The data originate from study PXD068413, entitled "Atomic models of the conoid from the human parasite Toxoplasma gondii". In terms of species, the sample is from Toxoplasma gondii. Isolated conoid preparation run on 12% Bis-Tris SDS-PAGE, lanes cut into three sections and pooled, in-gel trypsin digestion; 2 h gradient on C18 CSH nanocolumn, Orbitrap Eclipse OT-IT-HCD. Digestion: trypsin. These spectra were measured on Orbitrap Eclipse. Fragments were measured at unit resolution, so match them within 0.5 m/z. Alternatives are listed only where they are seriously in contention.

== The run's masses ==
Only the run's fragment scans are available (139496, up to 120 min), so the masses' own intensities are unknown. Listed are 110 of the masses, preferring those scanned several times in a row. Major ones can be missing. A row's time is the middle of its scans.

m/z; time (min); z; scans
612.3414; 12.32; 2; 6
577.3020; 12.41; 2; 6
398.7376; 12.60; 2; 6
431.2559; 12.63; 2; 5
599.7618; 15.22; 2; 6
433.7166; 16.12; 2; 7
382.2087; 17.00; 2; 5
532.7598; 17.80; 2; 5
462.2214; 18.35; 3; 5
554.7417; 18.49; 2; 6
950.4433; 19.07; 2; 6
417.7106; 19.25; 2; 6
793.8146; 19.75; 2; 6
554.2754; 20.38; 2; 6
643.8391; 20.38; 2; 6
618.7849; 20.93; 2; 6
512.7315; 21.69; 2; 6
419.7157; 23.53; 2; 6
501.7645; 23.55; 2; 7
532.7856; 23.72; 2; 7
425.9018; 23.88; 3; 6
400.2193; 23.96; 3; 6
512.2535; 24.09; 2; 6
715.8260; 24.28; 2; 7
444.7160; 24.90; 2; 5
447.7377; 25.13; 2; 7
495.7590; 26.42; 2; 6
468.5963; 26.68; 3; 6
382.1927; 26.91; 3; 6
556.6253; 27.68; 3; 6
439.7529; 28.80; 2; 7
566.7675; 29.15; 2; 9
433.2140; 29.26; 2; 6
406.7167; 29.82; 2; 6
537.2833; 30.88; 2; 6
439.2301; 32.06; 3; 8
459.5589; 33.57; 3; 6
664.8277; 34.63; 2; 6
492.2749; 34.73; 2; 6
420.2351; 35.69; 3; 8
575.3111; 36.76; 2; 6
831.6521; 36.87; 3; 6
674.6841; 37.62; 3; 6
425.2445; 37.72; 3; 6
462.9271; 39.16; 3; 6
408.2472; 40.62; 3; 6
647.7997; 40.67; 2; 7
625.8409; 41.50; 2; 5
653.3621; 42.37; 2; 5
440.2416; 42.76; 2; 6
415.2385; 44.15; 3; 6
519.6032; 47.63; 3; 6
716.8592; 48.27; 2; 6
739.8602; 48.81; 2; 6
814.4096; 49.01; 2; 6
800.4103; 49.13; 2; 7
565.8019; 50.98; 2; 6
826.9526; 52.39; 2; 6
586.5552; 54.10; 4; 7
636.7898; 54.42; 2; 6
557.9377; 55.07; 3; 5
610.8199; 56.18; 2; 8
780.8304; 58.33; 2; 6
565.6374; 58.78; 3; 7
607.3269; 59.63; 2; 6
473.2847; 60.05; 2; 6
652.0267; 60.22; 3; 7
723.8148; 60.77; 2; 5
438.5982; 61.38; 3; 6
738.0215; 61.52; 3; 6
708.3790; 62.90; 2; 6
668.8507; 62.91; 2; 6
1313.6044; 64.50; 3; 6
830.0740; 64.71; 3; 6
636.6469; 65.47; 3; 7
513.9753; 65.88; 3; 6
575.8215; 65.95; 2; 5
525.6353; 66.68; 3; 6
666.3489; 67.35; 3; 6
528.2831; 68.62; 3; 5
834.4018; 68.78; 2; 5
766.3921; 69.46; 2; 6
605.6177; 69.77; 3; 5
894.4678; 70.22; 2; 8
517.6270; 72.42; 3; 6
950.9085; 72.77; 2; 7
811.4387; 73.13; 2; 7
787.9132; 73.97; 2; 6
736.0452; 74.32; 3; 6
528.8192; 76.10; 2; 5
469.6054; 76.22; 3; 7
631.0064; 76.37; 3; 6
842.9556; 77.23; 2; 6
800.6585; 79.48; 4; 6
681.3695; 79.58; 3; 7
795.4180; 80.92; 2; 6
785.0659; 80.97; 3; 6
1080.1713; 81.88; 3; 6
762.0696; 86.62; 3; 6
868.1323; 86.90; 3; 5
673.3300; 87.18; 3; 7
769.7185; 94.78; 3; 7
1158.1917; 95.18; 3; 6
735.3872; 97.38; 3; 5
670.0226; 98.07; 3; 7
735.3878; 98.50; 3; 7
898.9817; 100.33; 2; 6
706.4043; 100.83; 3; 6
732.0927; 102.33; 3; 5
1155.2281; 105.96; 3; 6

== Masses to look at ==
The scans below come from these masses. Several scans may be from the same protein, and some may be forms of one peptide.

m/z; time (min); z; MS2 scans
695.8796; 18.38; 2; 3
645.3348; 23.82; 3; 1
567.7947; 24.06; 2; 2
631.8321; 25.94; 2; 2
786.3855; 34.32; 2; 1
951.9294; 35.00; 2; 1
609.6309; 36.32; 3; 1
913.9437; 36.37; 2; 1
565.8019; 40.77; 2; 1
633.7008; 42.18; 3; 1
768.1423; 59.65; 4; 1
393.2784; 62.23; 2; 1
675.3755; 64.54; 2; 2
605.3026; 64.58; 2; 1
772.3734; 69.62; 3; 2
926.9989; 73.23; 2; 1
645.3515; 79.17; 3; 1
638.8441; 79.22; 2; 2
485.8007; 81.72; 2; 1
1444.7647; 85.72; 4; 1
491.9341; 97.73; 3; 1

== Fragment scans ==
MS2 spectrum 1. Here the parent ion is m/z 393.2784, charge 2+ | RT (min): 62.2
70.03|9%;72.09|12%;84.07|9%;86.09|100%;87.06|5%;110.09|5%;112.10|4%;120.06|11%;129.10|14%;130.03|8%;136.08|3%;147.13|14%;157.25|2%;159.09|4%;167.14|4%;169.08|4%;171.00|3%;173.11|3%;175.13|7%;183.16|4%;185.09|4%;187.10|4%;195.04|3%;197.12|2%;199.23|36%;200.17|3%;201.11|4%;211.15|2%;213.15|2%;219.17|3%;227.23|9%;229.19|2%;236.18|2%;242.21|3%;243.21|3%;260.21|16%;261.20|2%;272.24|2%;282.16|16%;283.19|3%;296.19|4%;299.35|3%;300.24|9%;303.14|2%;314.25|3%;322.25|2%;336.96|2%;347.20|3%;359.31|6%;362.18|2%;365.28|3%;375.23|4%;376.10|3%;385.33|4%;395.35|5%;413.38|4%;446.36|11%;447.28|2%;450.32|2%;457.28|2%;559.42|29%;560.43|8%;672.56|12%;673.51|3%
Top hit: unidentified

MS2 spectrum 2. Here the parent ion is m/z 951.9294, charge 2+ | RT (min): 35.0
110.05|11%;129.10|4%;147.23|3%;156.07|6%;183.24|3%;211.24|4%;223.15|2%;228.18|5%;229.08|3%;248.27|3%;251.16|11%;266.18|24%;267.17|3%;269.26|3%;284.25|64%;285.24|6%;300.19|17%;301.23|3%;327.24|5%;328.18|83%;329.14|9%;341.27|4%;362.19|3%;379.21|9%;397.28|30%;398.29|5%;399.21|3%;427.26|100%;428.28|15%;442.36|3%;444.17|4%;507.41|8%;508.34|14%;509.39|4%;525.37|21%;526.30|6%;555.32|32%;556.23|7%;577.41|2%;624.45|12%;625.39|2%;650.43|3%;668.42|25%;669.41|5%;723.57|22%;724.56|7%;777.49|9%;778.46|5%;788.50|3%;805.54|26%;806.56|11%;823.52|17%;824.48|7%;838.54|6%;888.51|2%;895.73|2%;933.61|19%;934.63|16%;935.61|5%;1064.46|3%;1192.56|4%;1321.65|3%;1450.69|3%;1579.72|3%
Top hit: LPLEEEQTANENAEC(+57.02)R [high]
Explained peaks: a2 (183.24), b2 (211.24), y9 (1064.46), y10 (1192.56), y11 (1321.65), y12 (1450.69), y13 (1579.72)

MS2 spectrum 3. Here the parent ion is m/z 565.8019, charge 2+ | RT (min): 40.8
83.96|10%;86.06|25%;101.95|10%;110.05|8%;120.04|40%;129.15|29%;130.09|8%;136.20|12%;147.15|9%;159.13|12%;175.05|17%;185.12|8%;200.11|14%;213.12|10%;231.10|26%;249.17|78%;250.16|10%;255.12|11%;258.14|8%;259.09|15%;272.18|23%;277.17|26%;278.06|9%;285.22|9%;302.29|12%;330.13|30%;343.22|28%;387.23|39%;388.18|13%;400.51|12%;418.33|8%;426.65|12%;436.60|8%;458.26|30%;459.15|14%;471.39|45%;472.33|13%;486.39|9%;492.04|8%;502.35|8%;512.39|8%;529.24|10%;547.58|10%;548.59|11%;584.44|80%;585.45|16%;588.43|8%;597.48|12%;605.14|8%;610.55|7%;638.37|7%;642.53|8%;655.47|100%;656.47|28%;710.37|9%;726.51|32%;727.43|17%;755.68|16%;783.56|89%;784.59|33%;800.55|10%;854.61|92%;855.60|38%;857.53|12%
Top hit: EFAGAALQAPR [very high]
Explained peaks: imm(L/I) (86.06), imm(F) (120.04), y1 (175.05), a2 (249.17), b2-18 (259.09), y2 (272.18), b2 (277.17), b3-18 (330.13), y3 (343.22), b4-18 (387.23), b4-18 isotope (388.18), b5-18 (458.26), y4 (471.39), y4 isotope (472.33), b6-18 (529.24), y5 (584.44), y5 isotope (585.45), y6-17 (638.37), b7-18 (642.53), y6 (655.47), y6 isotope (656.47), y7 (726.51), y7 isotope (727.43), y8 (783.56), y8 isotope (784.59), y9 (854.61), y9 isotope (855.60)

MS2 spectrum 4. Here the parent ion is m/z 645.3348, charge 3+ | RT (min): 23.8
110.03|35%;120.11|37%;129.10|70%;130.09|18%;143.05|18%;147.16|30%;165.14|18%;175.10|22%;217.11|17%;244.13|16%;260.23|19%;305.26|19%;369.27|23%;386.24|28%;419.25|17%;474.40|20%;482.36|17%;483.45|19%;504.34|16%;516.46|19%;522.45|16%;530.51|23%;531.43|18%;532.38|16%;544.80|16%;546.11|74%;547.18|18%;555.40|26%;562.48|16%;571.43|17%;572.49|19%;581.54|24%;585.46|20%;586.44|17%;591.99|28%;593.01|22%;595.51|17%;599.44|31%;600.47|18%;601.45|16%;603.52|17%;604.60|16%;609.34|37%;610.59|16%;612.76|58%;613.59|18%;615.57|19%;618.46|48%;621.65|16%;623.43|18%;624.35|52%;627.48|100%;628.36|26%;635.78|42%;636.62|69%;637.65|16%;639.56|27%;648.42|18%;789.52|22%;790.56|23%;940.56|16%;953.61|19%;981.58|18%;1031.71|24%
Top hit: not identified

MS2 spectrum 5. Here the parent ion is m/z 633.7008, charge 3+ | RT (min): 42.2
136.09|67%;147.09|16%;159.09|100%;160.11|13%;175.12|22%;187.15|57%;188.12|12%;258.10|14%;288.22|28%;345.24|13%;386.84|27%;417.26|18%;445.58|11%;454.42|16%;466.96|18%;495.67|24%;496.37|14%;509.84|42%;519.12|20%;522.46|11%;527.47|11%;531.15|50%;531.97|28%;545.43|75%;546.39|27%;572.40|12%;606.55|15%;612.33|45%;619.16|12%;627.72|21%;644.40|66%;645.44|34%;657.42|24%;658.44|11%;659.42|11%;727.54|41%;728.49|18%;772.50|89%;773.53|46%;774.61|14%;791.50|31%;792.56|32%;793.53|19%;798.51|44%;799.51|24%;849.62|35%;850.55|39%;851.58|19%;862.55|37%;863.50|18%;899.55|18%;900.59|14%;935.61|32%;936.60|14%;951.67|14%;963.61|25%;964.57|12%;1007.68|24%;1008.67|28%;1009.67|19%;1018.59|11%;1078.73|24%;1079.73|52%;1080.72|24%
Top hit: SSRQSVKRPAASSGLVLR [moderate]
Explained peaks: a2 (147.09), y1 or b2 (175.12), y2 (288.22), y6 (644.40)

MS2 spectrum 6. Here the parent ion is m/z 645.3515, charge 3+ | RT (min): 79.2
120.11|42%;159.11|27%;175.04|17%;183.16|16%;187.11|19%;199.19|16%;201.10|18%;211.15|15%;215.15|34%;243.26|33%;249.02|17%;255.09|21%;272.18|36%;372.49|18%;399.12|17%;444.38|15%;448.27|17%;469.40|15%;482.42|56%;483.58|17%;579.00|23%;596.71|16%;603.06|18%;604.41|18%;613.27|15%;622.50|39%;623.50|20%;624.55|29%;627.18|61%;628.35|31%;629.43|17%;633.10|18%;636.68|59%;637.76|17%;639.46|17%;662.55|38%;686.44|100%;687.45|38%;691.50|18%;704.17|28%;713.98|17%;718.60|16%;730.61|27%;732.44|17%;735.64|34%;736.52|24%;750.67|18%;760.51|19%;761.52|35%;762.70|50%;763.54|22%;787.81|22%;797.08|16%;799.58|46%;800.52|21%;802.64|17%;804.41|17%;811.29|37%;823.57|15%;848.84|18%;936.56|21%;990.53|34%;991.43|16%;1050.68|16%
Top hit: ELAPPPVGSSSLLGM(+15.99)PLPR [very high]
Explained peaks: a2 (215.15), b2 (243.26), y2 (272.18), y4 (482.42), y4 isotope (483.58), y5 (629.43), precursor-18^3+ (639.46), y6 (686.44), y6 isotope (687.45), y14^2+ (713.98), b8 (761.52), y15^2+ (762.70), y7 (799.58), y7 isotope (800.52), y16^2+ (811.29)

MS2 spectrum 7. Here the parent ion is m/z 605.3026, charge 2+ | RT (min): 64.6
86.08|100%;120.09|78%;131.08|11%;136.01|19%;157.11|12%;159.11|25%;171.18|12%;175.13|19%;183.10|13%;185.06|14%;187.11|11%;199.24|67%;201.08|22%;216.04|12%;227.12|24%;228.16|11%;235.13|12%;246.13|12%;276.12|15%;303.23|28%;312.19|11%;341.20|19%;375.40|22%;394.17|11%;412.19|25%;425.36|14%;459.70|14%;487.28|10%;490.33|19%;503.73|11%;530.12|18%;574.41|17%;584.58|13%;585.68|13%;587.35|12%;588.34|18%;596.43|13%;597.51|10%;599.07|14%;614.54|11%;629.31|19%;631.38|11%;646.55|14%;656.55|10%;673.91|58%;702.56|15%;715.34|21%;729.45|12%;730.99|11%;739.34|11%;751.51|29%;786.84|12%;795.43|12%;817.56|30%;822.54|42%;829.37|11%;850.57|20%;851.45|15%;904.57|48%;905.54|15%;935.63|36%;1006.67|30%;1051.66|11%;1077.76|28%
Top hit: TGFSDVLDVEK [moderate]
Explained peaks: imm(L/I) (86.08), imm(F) (120.09), a2 (131.08), b2 (159.11), y2 (276.12), y3 (375.40), y4 (490.33), precursor-18^2+ (596.43), y6 (702.56), y7 (817.56), y8 (904.57), y8 isotope (905.54), y9 (1051.66)

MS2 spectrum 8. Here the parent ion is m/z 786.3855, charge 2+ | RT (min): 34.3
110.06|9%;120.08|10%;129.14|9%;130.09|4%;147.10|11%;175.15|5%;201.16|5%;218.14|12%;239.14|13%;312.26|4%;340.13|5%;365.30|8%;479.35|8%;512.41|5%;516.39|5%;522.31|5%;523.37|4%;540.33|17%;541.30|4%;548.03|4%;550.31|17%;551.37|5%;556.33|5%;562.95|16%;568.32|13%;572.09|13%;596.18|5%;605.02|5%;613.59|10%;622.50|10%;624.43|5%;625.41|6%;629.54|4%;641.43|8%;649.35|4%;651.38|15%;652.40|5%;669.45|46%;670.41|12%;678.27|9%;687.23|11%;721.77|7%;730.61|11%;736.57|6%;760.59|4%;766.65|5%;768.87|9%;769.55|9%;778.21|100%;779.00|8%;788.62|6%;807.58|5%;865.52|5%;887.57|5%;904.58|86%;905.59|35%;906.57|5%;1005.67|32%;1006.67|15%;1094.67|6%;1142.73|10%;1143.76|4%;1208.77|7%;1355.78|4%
Top hit: QSASDDTTHLELVR [low]; or QALHDLELTC(+57.02)GASR at M+1 [very low]
Explained peaks for the leading candidate: imm(H) (110.06), y1 (175.15), y4 (516.39), y5 (629.54), b7-18 (687.23), y6 (766.65), precursor-17^2+ (778.21)

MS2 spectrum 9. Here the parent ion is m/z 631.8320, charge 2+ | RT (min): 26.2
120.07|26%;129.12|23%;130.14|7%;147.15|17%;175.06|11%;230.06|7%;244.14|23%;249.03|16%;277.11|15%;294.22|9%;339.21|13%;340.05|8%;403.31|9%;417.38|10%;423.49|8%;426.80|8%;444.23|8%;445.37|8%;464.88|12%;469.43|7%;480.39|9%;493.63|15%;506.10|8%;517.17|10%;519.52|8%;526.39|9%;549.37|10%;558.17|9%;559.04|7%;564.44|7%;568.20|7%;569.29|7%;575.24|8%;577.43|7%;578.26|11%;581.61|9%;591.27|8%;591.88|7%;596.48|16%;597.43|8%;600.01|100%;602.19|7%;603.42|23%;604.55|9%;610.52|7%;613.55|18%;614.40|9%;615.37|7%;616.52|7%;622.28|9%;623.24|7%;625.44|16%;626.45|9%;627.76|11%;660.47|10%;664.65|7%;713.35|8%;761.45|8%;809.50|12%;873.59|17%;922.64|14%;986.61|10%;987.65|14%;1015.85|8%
Top hit: FELGRPPAM(+15.99)TK [very high]
Explained peaks: y1-18 (129.12), y1 (147.15), b2 (277.11), b5 (603.42), b5 isotope (604.55), y6 (660.47), y8 (873.59), y9 (986.61)

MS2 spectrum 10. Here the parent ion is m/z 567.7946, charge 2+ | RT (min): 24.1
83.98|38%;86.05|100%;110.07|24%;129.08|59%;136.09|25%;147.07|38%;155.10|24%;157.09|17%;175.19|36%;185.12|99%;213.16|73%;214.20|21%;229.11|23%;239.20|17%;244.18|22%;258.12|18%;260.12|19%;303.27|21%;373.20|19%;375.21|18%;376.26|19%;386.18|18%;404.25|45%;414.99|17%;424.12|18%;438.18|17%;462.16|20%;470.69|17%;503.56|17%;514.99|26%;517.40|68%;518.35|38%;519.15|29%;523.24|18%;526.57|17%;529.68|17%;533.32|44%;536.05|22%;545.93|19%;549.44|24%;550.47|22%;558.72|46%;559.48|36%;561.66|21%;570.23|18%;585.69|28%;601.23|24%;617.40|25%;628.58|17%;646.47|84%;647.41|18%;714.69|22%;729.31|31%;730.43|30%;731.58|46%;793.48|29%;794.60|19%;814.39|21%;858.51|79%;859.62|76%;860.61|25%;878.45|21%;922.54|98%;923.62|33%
Top hit: IVEM(+15.99)LETQR [very high]
Explained peaks: y1-18 (157.09), y1 (175.19), a2 (185.12), b2 (213.16), y2 (303.27), y3 (404.25), y4 (533.32), precursor-18^2+ (558.72), y5 (646.47), y5 isotope (647.41), b6 (731.58), y6 (793.48), y6 isotope (794.60), b7-18 (814.39), y7 (922.54), y7 isotope (923.62)

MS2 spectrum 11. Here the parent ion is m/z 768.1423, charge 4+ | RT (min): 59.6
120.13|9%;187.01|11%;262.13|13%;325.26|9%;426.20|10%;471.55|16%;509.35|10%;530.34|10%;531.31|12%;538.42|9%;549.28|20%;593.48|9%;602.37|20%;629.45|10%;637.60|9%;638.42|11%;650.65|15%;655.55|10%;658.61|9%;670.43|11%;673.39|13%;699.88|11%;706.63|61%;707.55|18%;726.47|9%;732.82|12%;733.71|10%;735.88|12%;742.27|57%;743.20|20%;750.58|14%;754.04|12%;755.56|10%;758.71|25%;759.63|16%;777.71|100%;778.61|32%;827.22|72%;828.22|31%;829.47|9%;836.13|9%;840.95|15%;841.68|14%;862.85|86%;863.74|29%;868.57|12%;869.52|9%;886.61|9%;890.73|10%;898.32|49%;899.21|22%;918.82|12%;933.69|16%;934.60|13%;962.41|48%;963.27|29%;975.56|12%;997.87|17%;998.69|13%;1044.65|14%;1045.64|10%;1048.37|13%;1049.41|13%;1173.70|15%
Top hit: no confident match

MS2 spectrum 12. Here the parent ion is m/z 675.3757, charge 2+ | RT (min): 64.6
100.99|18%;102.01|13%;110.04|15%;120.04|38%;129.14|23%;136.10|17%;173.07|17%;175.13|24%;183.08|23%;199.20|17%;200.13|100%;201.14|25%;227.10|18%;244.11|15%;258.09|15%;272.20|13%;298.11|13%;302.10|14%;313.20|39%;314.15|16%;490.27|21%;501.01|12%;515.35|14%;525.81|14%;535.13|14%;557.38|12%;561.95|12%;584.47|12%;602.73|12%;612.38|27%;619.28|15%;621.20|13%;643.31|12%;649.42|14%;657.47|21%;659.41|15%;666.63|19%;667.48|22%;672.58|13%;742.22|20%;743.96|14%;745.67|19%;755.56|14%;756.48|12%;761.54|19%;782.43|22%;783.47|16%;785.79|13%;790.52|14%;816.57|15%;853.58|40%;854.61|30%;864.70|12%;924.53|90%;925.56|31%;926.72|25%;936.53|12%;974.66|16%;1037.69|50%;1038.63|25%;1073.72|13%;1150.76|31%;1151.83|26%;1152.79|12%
Top hit: AQIIAAYETLTR [very high]
Explained peaks: imm(Y) (136.10), y1 (175.13), b2-17 (183.08), b2 (200.13), b3 (313.20), y4 (490.27), y5 (619.28), precursor-18^2+ (666.63), y6 (782.43), y7 (853.58), y8 (924.53), y8 isotope (925.56), y9 (1037.69), y9 isotope (1038.63), y10 (1150.76), y10 isotope (1151.83)

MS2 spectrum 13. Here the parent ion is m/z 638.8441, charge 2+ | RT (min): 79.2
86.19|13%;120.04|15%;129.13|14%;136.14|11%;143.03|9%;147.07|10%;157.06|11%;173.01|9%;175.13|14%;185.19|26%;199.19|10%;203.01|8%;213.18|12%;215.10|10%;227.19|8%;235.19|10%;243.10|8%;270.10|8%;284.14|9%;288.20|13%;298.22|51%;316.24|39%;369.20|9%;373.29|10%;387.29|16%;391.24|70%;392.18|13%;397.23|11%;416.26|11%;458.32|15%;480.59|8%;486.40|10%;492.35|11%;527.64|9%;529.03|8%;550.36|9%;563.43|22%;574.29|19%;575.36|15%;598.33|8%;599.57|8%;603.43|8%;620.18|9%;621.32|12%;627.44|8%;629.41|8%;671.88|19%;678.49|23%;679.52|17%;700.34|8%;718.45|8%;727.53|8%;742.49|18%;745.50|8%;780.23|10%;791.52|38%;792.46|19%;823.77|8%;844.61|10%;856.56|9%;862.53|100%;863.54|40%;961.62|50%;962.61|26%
Top hit: N(+0.98)SIVAIDATPFK [very high]
Explained peaks: imm(L/I) (86.19), imm(F) (120.04), y1-18 (129.13), y1 (147.07), a2 (175.13), b2-18 (185.19), b2 (203.01), a3 (288.20), b3-18 (298.22), b3 (316.24), y3-18 (373.29), a4 (387.29), y3 (391.24), y3 isotope (392.18), b4-18 (397.23), a5 (458.32), b5 (486.40), y4 (492.35), y10-18^2+ (529.03), y5 (563.43), y6 (678.49), y7 (791.52), y7 isotope (792.46), y8 (862.53), y8 isotope (863.54), y9 (961.62), y9 isotope (962.61)

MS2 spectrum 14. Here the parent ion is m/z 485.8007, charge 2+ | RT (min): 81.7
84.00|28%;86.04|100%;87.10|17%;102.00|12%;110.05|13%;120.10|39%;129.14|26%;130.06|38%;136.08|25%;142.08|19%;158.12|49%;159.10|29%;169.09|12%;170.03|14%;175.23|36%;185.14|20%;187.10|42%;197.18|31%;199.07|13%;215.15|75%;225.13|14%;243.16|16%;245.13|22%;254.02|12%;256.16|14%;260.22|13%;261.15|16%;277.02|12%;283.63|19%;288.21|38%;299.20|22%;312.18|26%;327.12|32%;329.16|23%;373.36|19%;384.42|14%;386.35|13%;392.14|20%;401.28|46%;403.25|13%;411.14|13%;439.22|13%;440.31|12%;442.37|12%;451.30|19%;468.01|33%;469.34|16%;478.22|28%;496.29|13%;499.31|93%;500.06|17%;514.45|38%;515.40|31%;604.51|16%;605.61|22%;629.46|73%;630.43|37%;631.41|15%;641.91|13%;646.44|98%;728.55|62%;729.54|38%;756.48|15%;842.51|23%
Top hit: ELVDLLLR [very high]
Explained peaks: imm(L/I) (86.04), y1 (175.23), a2 (215.15), b2-18 (225.13), b2 (243.16), y2 (288.21), y3 (401.28), b4-18 (439.22), y4 (514.45), y5 (629.46), y5 isotope (630.43), y6 (728.55), y6 isotope (729.54)

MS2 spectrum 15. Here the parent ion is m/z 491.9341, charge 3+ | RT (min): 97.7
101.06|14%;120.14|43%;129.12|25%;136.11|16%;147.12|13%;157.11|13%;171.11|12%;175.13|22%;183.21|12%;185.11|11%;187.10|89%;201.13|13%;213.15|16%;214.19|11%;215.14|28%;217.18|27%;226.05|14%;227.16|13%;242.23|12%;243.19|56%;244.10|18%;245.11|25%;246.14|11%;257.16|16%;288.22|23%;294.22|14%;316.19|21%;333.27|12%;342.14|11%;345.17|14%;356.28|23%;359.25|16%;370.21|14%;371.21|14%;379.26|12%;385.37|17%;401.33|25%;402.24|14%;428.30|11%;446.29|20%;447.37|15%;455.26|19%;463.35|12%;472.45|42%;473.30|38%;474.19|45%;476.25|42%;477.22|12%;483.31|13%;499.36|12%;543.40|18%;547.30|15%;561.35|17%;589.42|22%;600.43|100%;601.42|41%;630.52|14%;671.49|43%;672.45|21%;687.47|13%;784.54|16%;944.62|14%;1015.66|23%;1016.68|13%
Top hit: DVPFAC(+57.02)LAGAALLR [very high]
Explained peaks: imm(F) (120.14), y1-18 (157.11), y1 (175.13), a2 (187.10), b2 (215.14), y2 (288.22), b3-18 (294.22), y3 (401.33), y4 (472.45), y5 (543.40), y6 (600.43), y6 isotope (601.42), y12^2+ (630.52), y7 (671.49), y7 isotope (672.45), y8 (784.54), y9 (944.62), y10 (1015.66), y10 isotope (1016.68)

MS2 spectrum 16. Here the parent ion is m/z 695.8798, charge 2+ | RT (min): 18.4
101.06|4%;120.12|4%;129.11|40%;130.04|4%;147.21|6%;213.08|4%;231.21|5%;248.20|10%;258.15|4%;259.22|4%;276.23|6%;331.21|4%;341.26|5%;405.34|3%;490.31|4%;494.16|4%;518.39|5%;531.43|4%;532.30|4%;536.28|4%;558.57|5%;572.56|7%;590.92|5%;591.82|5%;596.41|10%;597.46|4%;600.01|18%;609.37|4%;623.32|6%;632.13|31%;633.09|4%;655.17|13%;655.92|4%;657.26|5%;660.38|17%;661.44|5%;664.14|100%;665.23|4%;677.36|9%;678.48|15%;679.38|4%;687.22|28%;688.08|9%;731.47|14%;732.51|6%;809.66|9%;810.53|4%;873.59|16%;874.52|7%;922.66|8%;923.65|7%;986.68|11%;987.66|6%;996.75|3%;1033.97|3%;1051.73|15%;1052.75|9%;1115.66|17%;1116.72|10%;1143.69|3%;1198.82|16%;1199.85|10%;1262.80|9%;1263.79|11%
Relative to scan 9, the neutral mass is about 128.10 Da heavier. Shared peaks include that scan's y1, y6, y8 and y9. Shifted by that mass: scan 9's b2 to 405.34 (b3 here), b5 to 731.47 (b6 here).
Top hit: KFELGRPPAM(+15.99)TK [very high]
Explained peaks: imm(F) (120.12), y1-18 (129.11), y1 (147.21), y2-17 (231.21), y2 or a2 (248.20), b2-18 (258.15), b2 (276.23), b3 (405.34), b4 (518.39), y11^2+ (632.13), y6 (660.38), y6 isotope (661.44), precursor-18^2+ (687.22), b6 (731.47), b6 isotope (732.51), y8 (873.59), y8 isotope (874.52), y9 (986.68), y9 isotope (987.66), b9 (996.75), y10 (1115.66), y10 isotope (1116.72), b10 (1143.69), y11 (1262.80)

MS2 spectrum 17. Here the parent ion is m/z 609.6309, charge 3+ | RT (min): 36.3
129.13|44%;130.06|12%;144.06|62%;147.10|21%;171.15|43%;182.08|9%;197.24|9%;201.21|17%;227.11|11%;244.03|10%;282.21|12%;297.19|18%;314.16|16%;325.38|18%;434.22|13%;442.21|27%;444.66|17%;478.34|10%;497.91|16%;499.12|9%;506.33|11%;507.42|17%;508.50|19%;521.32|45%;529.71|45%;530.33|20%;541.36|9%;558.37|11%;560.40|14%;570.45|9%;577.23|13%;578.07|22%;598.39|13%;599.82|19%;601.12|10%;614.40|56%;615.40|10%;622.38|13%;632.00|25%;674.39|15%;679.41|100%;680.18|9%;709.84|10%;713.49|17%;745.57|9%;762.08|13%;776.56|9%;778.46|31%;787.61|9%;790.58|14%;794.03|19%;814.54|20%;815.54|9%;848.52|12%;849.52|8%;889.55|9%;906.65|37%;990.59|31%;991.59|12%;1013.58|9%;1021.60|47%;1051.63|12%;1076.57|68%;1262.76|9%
Top hit: KLDQLSEPEISHSDTQ [high]
Explained peaks: y1-18 (129.13), y1 (147.10), y9^2+ (507.42), b10^2+ (577.23), b5 (598.39), y6 (674.39), b14^2+ (790.58), b7 (814.54), b7 isotope (815.54), y9 (1013.58)

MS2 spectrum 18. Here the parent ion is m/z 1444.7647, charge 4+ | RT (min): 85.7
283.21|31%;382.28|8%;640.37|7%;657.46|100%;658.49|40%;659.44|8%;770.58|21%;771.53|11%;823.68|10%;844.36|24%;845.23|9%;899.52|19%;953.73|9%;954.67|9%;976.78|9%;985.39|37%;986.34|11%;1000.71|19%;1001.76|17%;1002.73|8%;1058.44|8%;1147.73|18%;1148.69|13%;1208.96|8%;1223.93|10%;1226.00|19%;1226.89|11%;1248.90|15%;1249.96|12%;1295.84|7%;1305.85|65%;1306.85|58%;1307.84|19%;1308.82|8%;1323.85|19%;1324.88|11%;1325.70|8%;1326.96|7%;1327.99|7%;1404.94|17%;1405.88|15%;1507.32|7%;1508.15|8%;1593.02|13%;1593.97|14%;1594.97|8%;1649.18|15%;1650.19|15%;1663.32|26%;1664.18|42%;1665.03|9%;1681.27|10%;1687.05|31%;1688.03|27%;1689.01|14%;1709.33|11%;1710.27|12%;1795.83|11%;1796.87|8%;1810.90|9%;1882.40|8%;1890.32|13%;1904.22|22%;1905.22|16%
Top hit: no peptide assigned

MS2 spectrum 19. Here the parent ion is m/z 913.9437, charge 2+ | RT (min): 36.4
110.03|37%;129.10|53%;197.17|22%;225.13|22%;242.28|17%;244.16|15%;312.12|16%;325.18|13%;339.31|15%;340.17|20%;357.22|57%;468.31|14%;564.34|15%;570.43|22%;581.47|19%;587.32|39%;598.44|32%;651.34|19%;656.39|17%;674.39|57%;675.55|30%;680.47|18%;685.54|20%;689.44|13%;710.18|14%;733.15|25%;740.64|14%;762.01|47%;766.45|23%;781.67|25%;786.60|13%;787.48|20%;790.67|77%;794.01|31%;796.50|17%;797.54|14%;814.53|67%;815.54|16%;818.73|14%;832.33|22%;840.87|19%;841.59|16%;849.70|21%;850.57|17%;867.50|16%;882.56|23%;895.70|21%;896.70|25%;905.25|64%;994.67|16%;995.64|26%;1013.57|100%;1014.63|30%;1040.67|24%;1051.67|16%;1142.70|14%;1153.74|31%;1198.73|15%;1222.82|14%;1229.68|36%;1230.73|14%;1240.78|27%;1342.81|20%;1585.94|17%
Same neutral mass as scan 17, at another charge and at about the same time. Recurring here: scan 17's b5, b7, b14^2+, y6 and y9.
Top hit: KLDQLSEPEISHSDTQ [very high]
Explained peaks: imm(H) (110.03), y1-18 (129.10), b2-17 (225.13), b2 (242.28), b3-18 (339.31), b3-17 (340.17), b3 (357.22), b4-17 (468.31), a5 (570.43), b5-17 (581.47), y5 (587.32), b5 (598.44), y6-18 (656.39), y6 (674.39), y6 isotope (675.55), b6 (685.54), b12^2+ (689.44), b13^2+ (733.15), a7 (786.60), y7 (787.48), b14^2+ (790.67), b7-18 (796.50), b7 (814.53), b7 isotope (815.54), precursor-18^2+ (905.25), y9-18 (995.64), y9 (1013.57), y9 isotope (1014.63), b9 (1040.67), y10 (1142.70), b10 (1153.74), b11-18 (1222.82), y11 (1229.68), y11 isotope (1230.73), b11 (1240.78), y12 (1342.81), y14 (1585.94)

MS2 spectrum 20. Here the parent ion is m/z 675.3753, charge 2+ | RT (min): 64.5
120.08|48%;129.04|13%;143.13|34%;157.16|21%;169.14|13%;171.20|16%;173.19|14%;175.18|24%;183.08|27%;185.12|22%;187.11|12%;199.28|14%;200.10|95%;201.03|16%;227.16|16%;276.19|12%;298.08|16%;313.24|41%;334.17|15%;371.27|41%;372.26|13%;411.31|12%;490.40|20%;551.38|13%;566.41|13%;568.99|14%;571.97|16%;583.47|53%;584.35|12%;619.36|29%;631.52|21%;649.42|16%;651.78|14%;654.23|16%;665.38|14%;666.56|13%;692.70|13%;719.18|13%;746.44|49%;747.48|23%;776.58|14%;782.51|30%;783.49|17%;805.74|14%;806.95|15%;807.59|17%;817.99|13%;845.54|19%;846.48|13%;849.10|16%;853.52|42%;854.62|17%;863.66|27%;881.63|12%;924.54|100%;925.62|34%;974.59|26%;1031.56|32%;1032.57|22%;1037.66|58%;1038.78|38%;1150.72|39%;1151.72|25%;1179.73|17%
Same precursor as scan 12 and at about the same time. Shared peaks include scan 12's y1, y4, y5, y6, y7, y8, y9 and y10.
Top hit: AQIIAAYETLTR [very high]
Explained peaks: y1-18 (157.16), y1 (175.18), b2-17 (183.08), b2 (200.10), y2 (276.19), b3 (313.24), y3-18 (371.27), y4 (490.40), b6-17 (551.38), y5 (619.36), y6 (782.51), y6 isotope (783.49), y7 (853.52), y7 isotope (854.62), y8 (924.54), y8 isotope (925.62), y9 (1037.66), y9 isotope (1038.78), y10 (1150.72), y10 isotope (1151.72)

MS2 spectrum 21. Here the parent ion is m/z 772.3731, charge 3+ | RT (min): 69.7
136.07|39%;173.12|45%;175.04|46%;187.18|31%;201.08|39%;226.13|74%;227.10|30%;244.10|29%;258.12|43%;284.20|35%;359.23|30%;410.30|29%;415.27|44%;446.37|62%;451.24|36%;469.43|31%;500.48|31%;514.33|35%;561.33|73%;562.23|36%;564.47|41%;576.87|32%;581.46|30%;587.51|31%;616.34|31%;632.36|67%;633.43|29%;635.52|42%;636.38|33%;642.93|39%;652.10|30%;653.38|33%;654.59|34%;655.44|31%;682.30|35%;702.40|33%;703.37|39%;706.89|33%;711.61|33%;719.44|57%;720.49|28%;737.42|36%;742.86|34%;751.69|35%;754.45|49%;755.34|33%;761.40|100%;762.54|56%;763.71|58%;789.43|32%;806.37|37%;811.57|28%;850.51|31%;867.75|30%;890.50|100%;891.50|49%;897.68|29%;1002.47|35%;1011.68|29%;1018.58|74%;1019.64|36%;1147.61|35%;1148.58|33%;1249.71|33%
Top hit: ENPQLATISLTEQEEADAAER [very high]
Explained peaks: y1 (175.04), b2 (244.10), y4 (446.37), b4-18 (451.24), y5 (561.33), y5 isotope (562.23), y6 (632.36), y6 isotope (633.43), b6 (653.38), b7 (754.45), y7 (761.40), y7 isotope (762.54), y16^2+ (867.75), y8 (890.50), y8 isotope (891.50), y9 (1018.58), y9 isotope (1019.64), y10 (1147.61)

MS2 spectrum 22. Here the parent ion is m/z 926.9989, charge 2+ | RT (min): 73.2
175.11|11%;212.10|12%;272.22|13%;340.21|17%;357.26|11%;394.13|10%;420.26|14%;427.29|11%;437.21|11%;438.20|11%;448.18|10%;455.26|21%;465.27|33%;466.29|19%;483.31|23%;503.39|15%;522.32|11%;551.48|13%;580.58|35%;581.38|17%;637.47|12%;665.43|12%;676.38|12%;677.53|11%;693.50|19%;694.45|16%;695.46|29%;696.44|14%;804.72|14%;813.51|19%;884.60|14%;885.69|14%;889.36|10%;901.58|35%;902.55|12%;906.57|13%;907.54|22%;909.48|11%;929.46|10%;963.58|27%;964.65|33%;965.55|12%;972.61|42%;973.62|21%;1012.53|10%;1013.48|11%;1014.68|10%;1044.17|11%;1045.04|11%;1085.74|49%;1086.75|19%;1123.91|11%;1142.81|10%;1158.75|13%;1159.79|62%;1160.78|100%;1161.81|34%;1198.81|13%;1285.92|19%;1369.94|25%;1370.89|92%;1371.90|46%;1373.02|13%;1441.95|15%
Top hit: DIPNQSIIAGNNITNLR [high]
Explained peaks: y1 (175.11), y4 (503.39), b5-17 (551.48), b6-18 (637.47), y8-17 (884.60), y8 (901.58), y8 isotope (902.55), y9 (972.61), y9 isotope (973.62), y10 (1085.74), y10 isotope (1086.75), y11 (1198.81), y12 (1285.92)

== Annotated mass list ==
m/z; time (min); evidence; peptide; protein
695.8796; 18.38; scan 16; KFELGRPPAM(+15.99)TK; RPS8
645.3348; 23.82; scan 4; unassigned; -
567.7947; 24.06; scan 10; IVEM(+15.99)LETQR; Transmembrane protein (S8F0M7)
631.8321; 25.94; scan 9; FELGRPPAM(+15.99)TK; RPS8
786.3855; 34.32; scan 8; QSASDDTTHLELVR (uncertain); Transmembrane protein (S8F0M7), if the peptide is right
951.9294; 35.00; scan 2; LPLEEEQTANENAEC(+57.02)R; ELP3
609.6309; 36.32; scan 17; KLDQLSEPEISHSDTQ; Transmembrane protein (S8F0M7)
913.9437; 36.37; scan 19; KLDQLSEPEISHSDTQ; Transmembrane protein (S8F0M7)
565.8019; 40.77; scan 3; EFAGAALQAPR; Transmembrane protein (S8F0M7)
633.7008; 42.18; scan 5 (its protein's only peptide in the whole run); SSRQSVKRPAASSGLVLR (uncertain); NOL1/NOP2/Sun domain family member 4 (S8FE72), if the peptide is right (rests on one peptide)
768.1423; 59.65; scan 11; unassigned; -
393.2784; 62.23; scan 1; unassigned; -
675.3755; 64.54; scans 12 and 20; AQIIAAYETLTR; ELP3
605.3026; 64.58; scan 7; TGFSDVLDVEK (uncertain); ELP3, if the peptide is right
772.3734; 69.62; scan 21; ENPQLATISLTEQEEADAAER; Transmembrane protein (S8F0M7)
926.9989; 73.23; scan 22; DIPNQSIIAGNNITNLR; ELP3
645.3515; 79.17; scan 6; ELAPPPVGSSSLLGM(+15.99)PLPR; ELP3
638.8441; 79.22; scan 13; N(+0.98)SIVAIDATPFK; RPS8
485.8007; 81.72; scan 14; ELVDLLLR; ELP3
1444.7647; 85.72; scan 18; unassigned; -
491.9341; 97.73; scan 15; DVPFAC(+57.02)LAGAALLR; ELP3

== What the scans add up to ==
- Scans 2, 6, 12, 14, 15, 20 and 22: 6 peptides of tRNA carboxymethyluridine synthase (ELP3, A0A125YMC0). These scans cover residues 175-186, 391-406, 540-547, 564-580, 659-672 and 746-764 of its 999 residues. Scan 7 may belong here too.
- Scans 3, 10, 17, 19 and 21: 4 peptides of Transmembrane protein (TGME49_225160, S8F0M7). These scans cover residues 231-239, 259-279, 309-319 and 386-401 of its 401 residues. Scan 8 may belong here too.
- Scans 9, 13 and 16: 3 peptides of 40S ribosomal protein S8 (RPS8, A0A125YN52). These scans cover residues 26-37 and 99-110 of its 205 residues.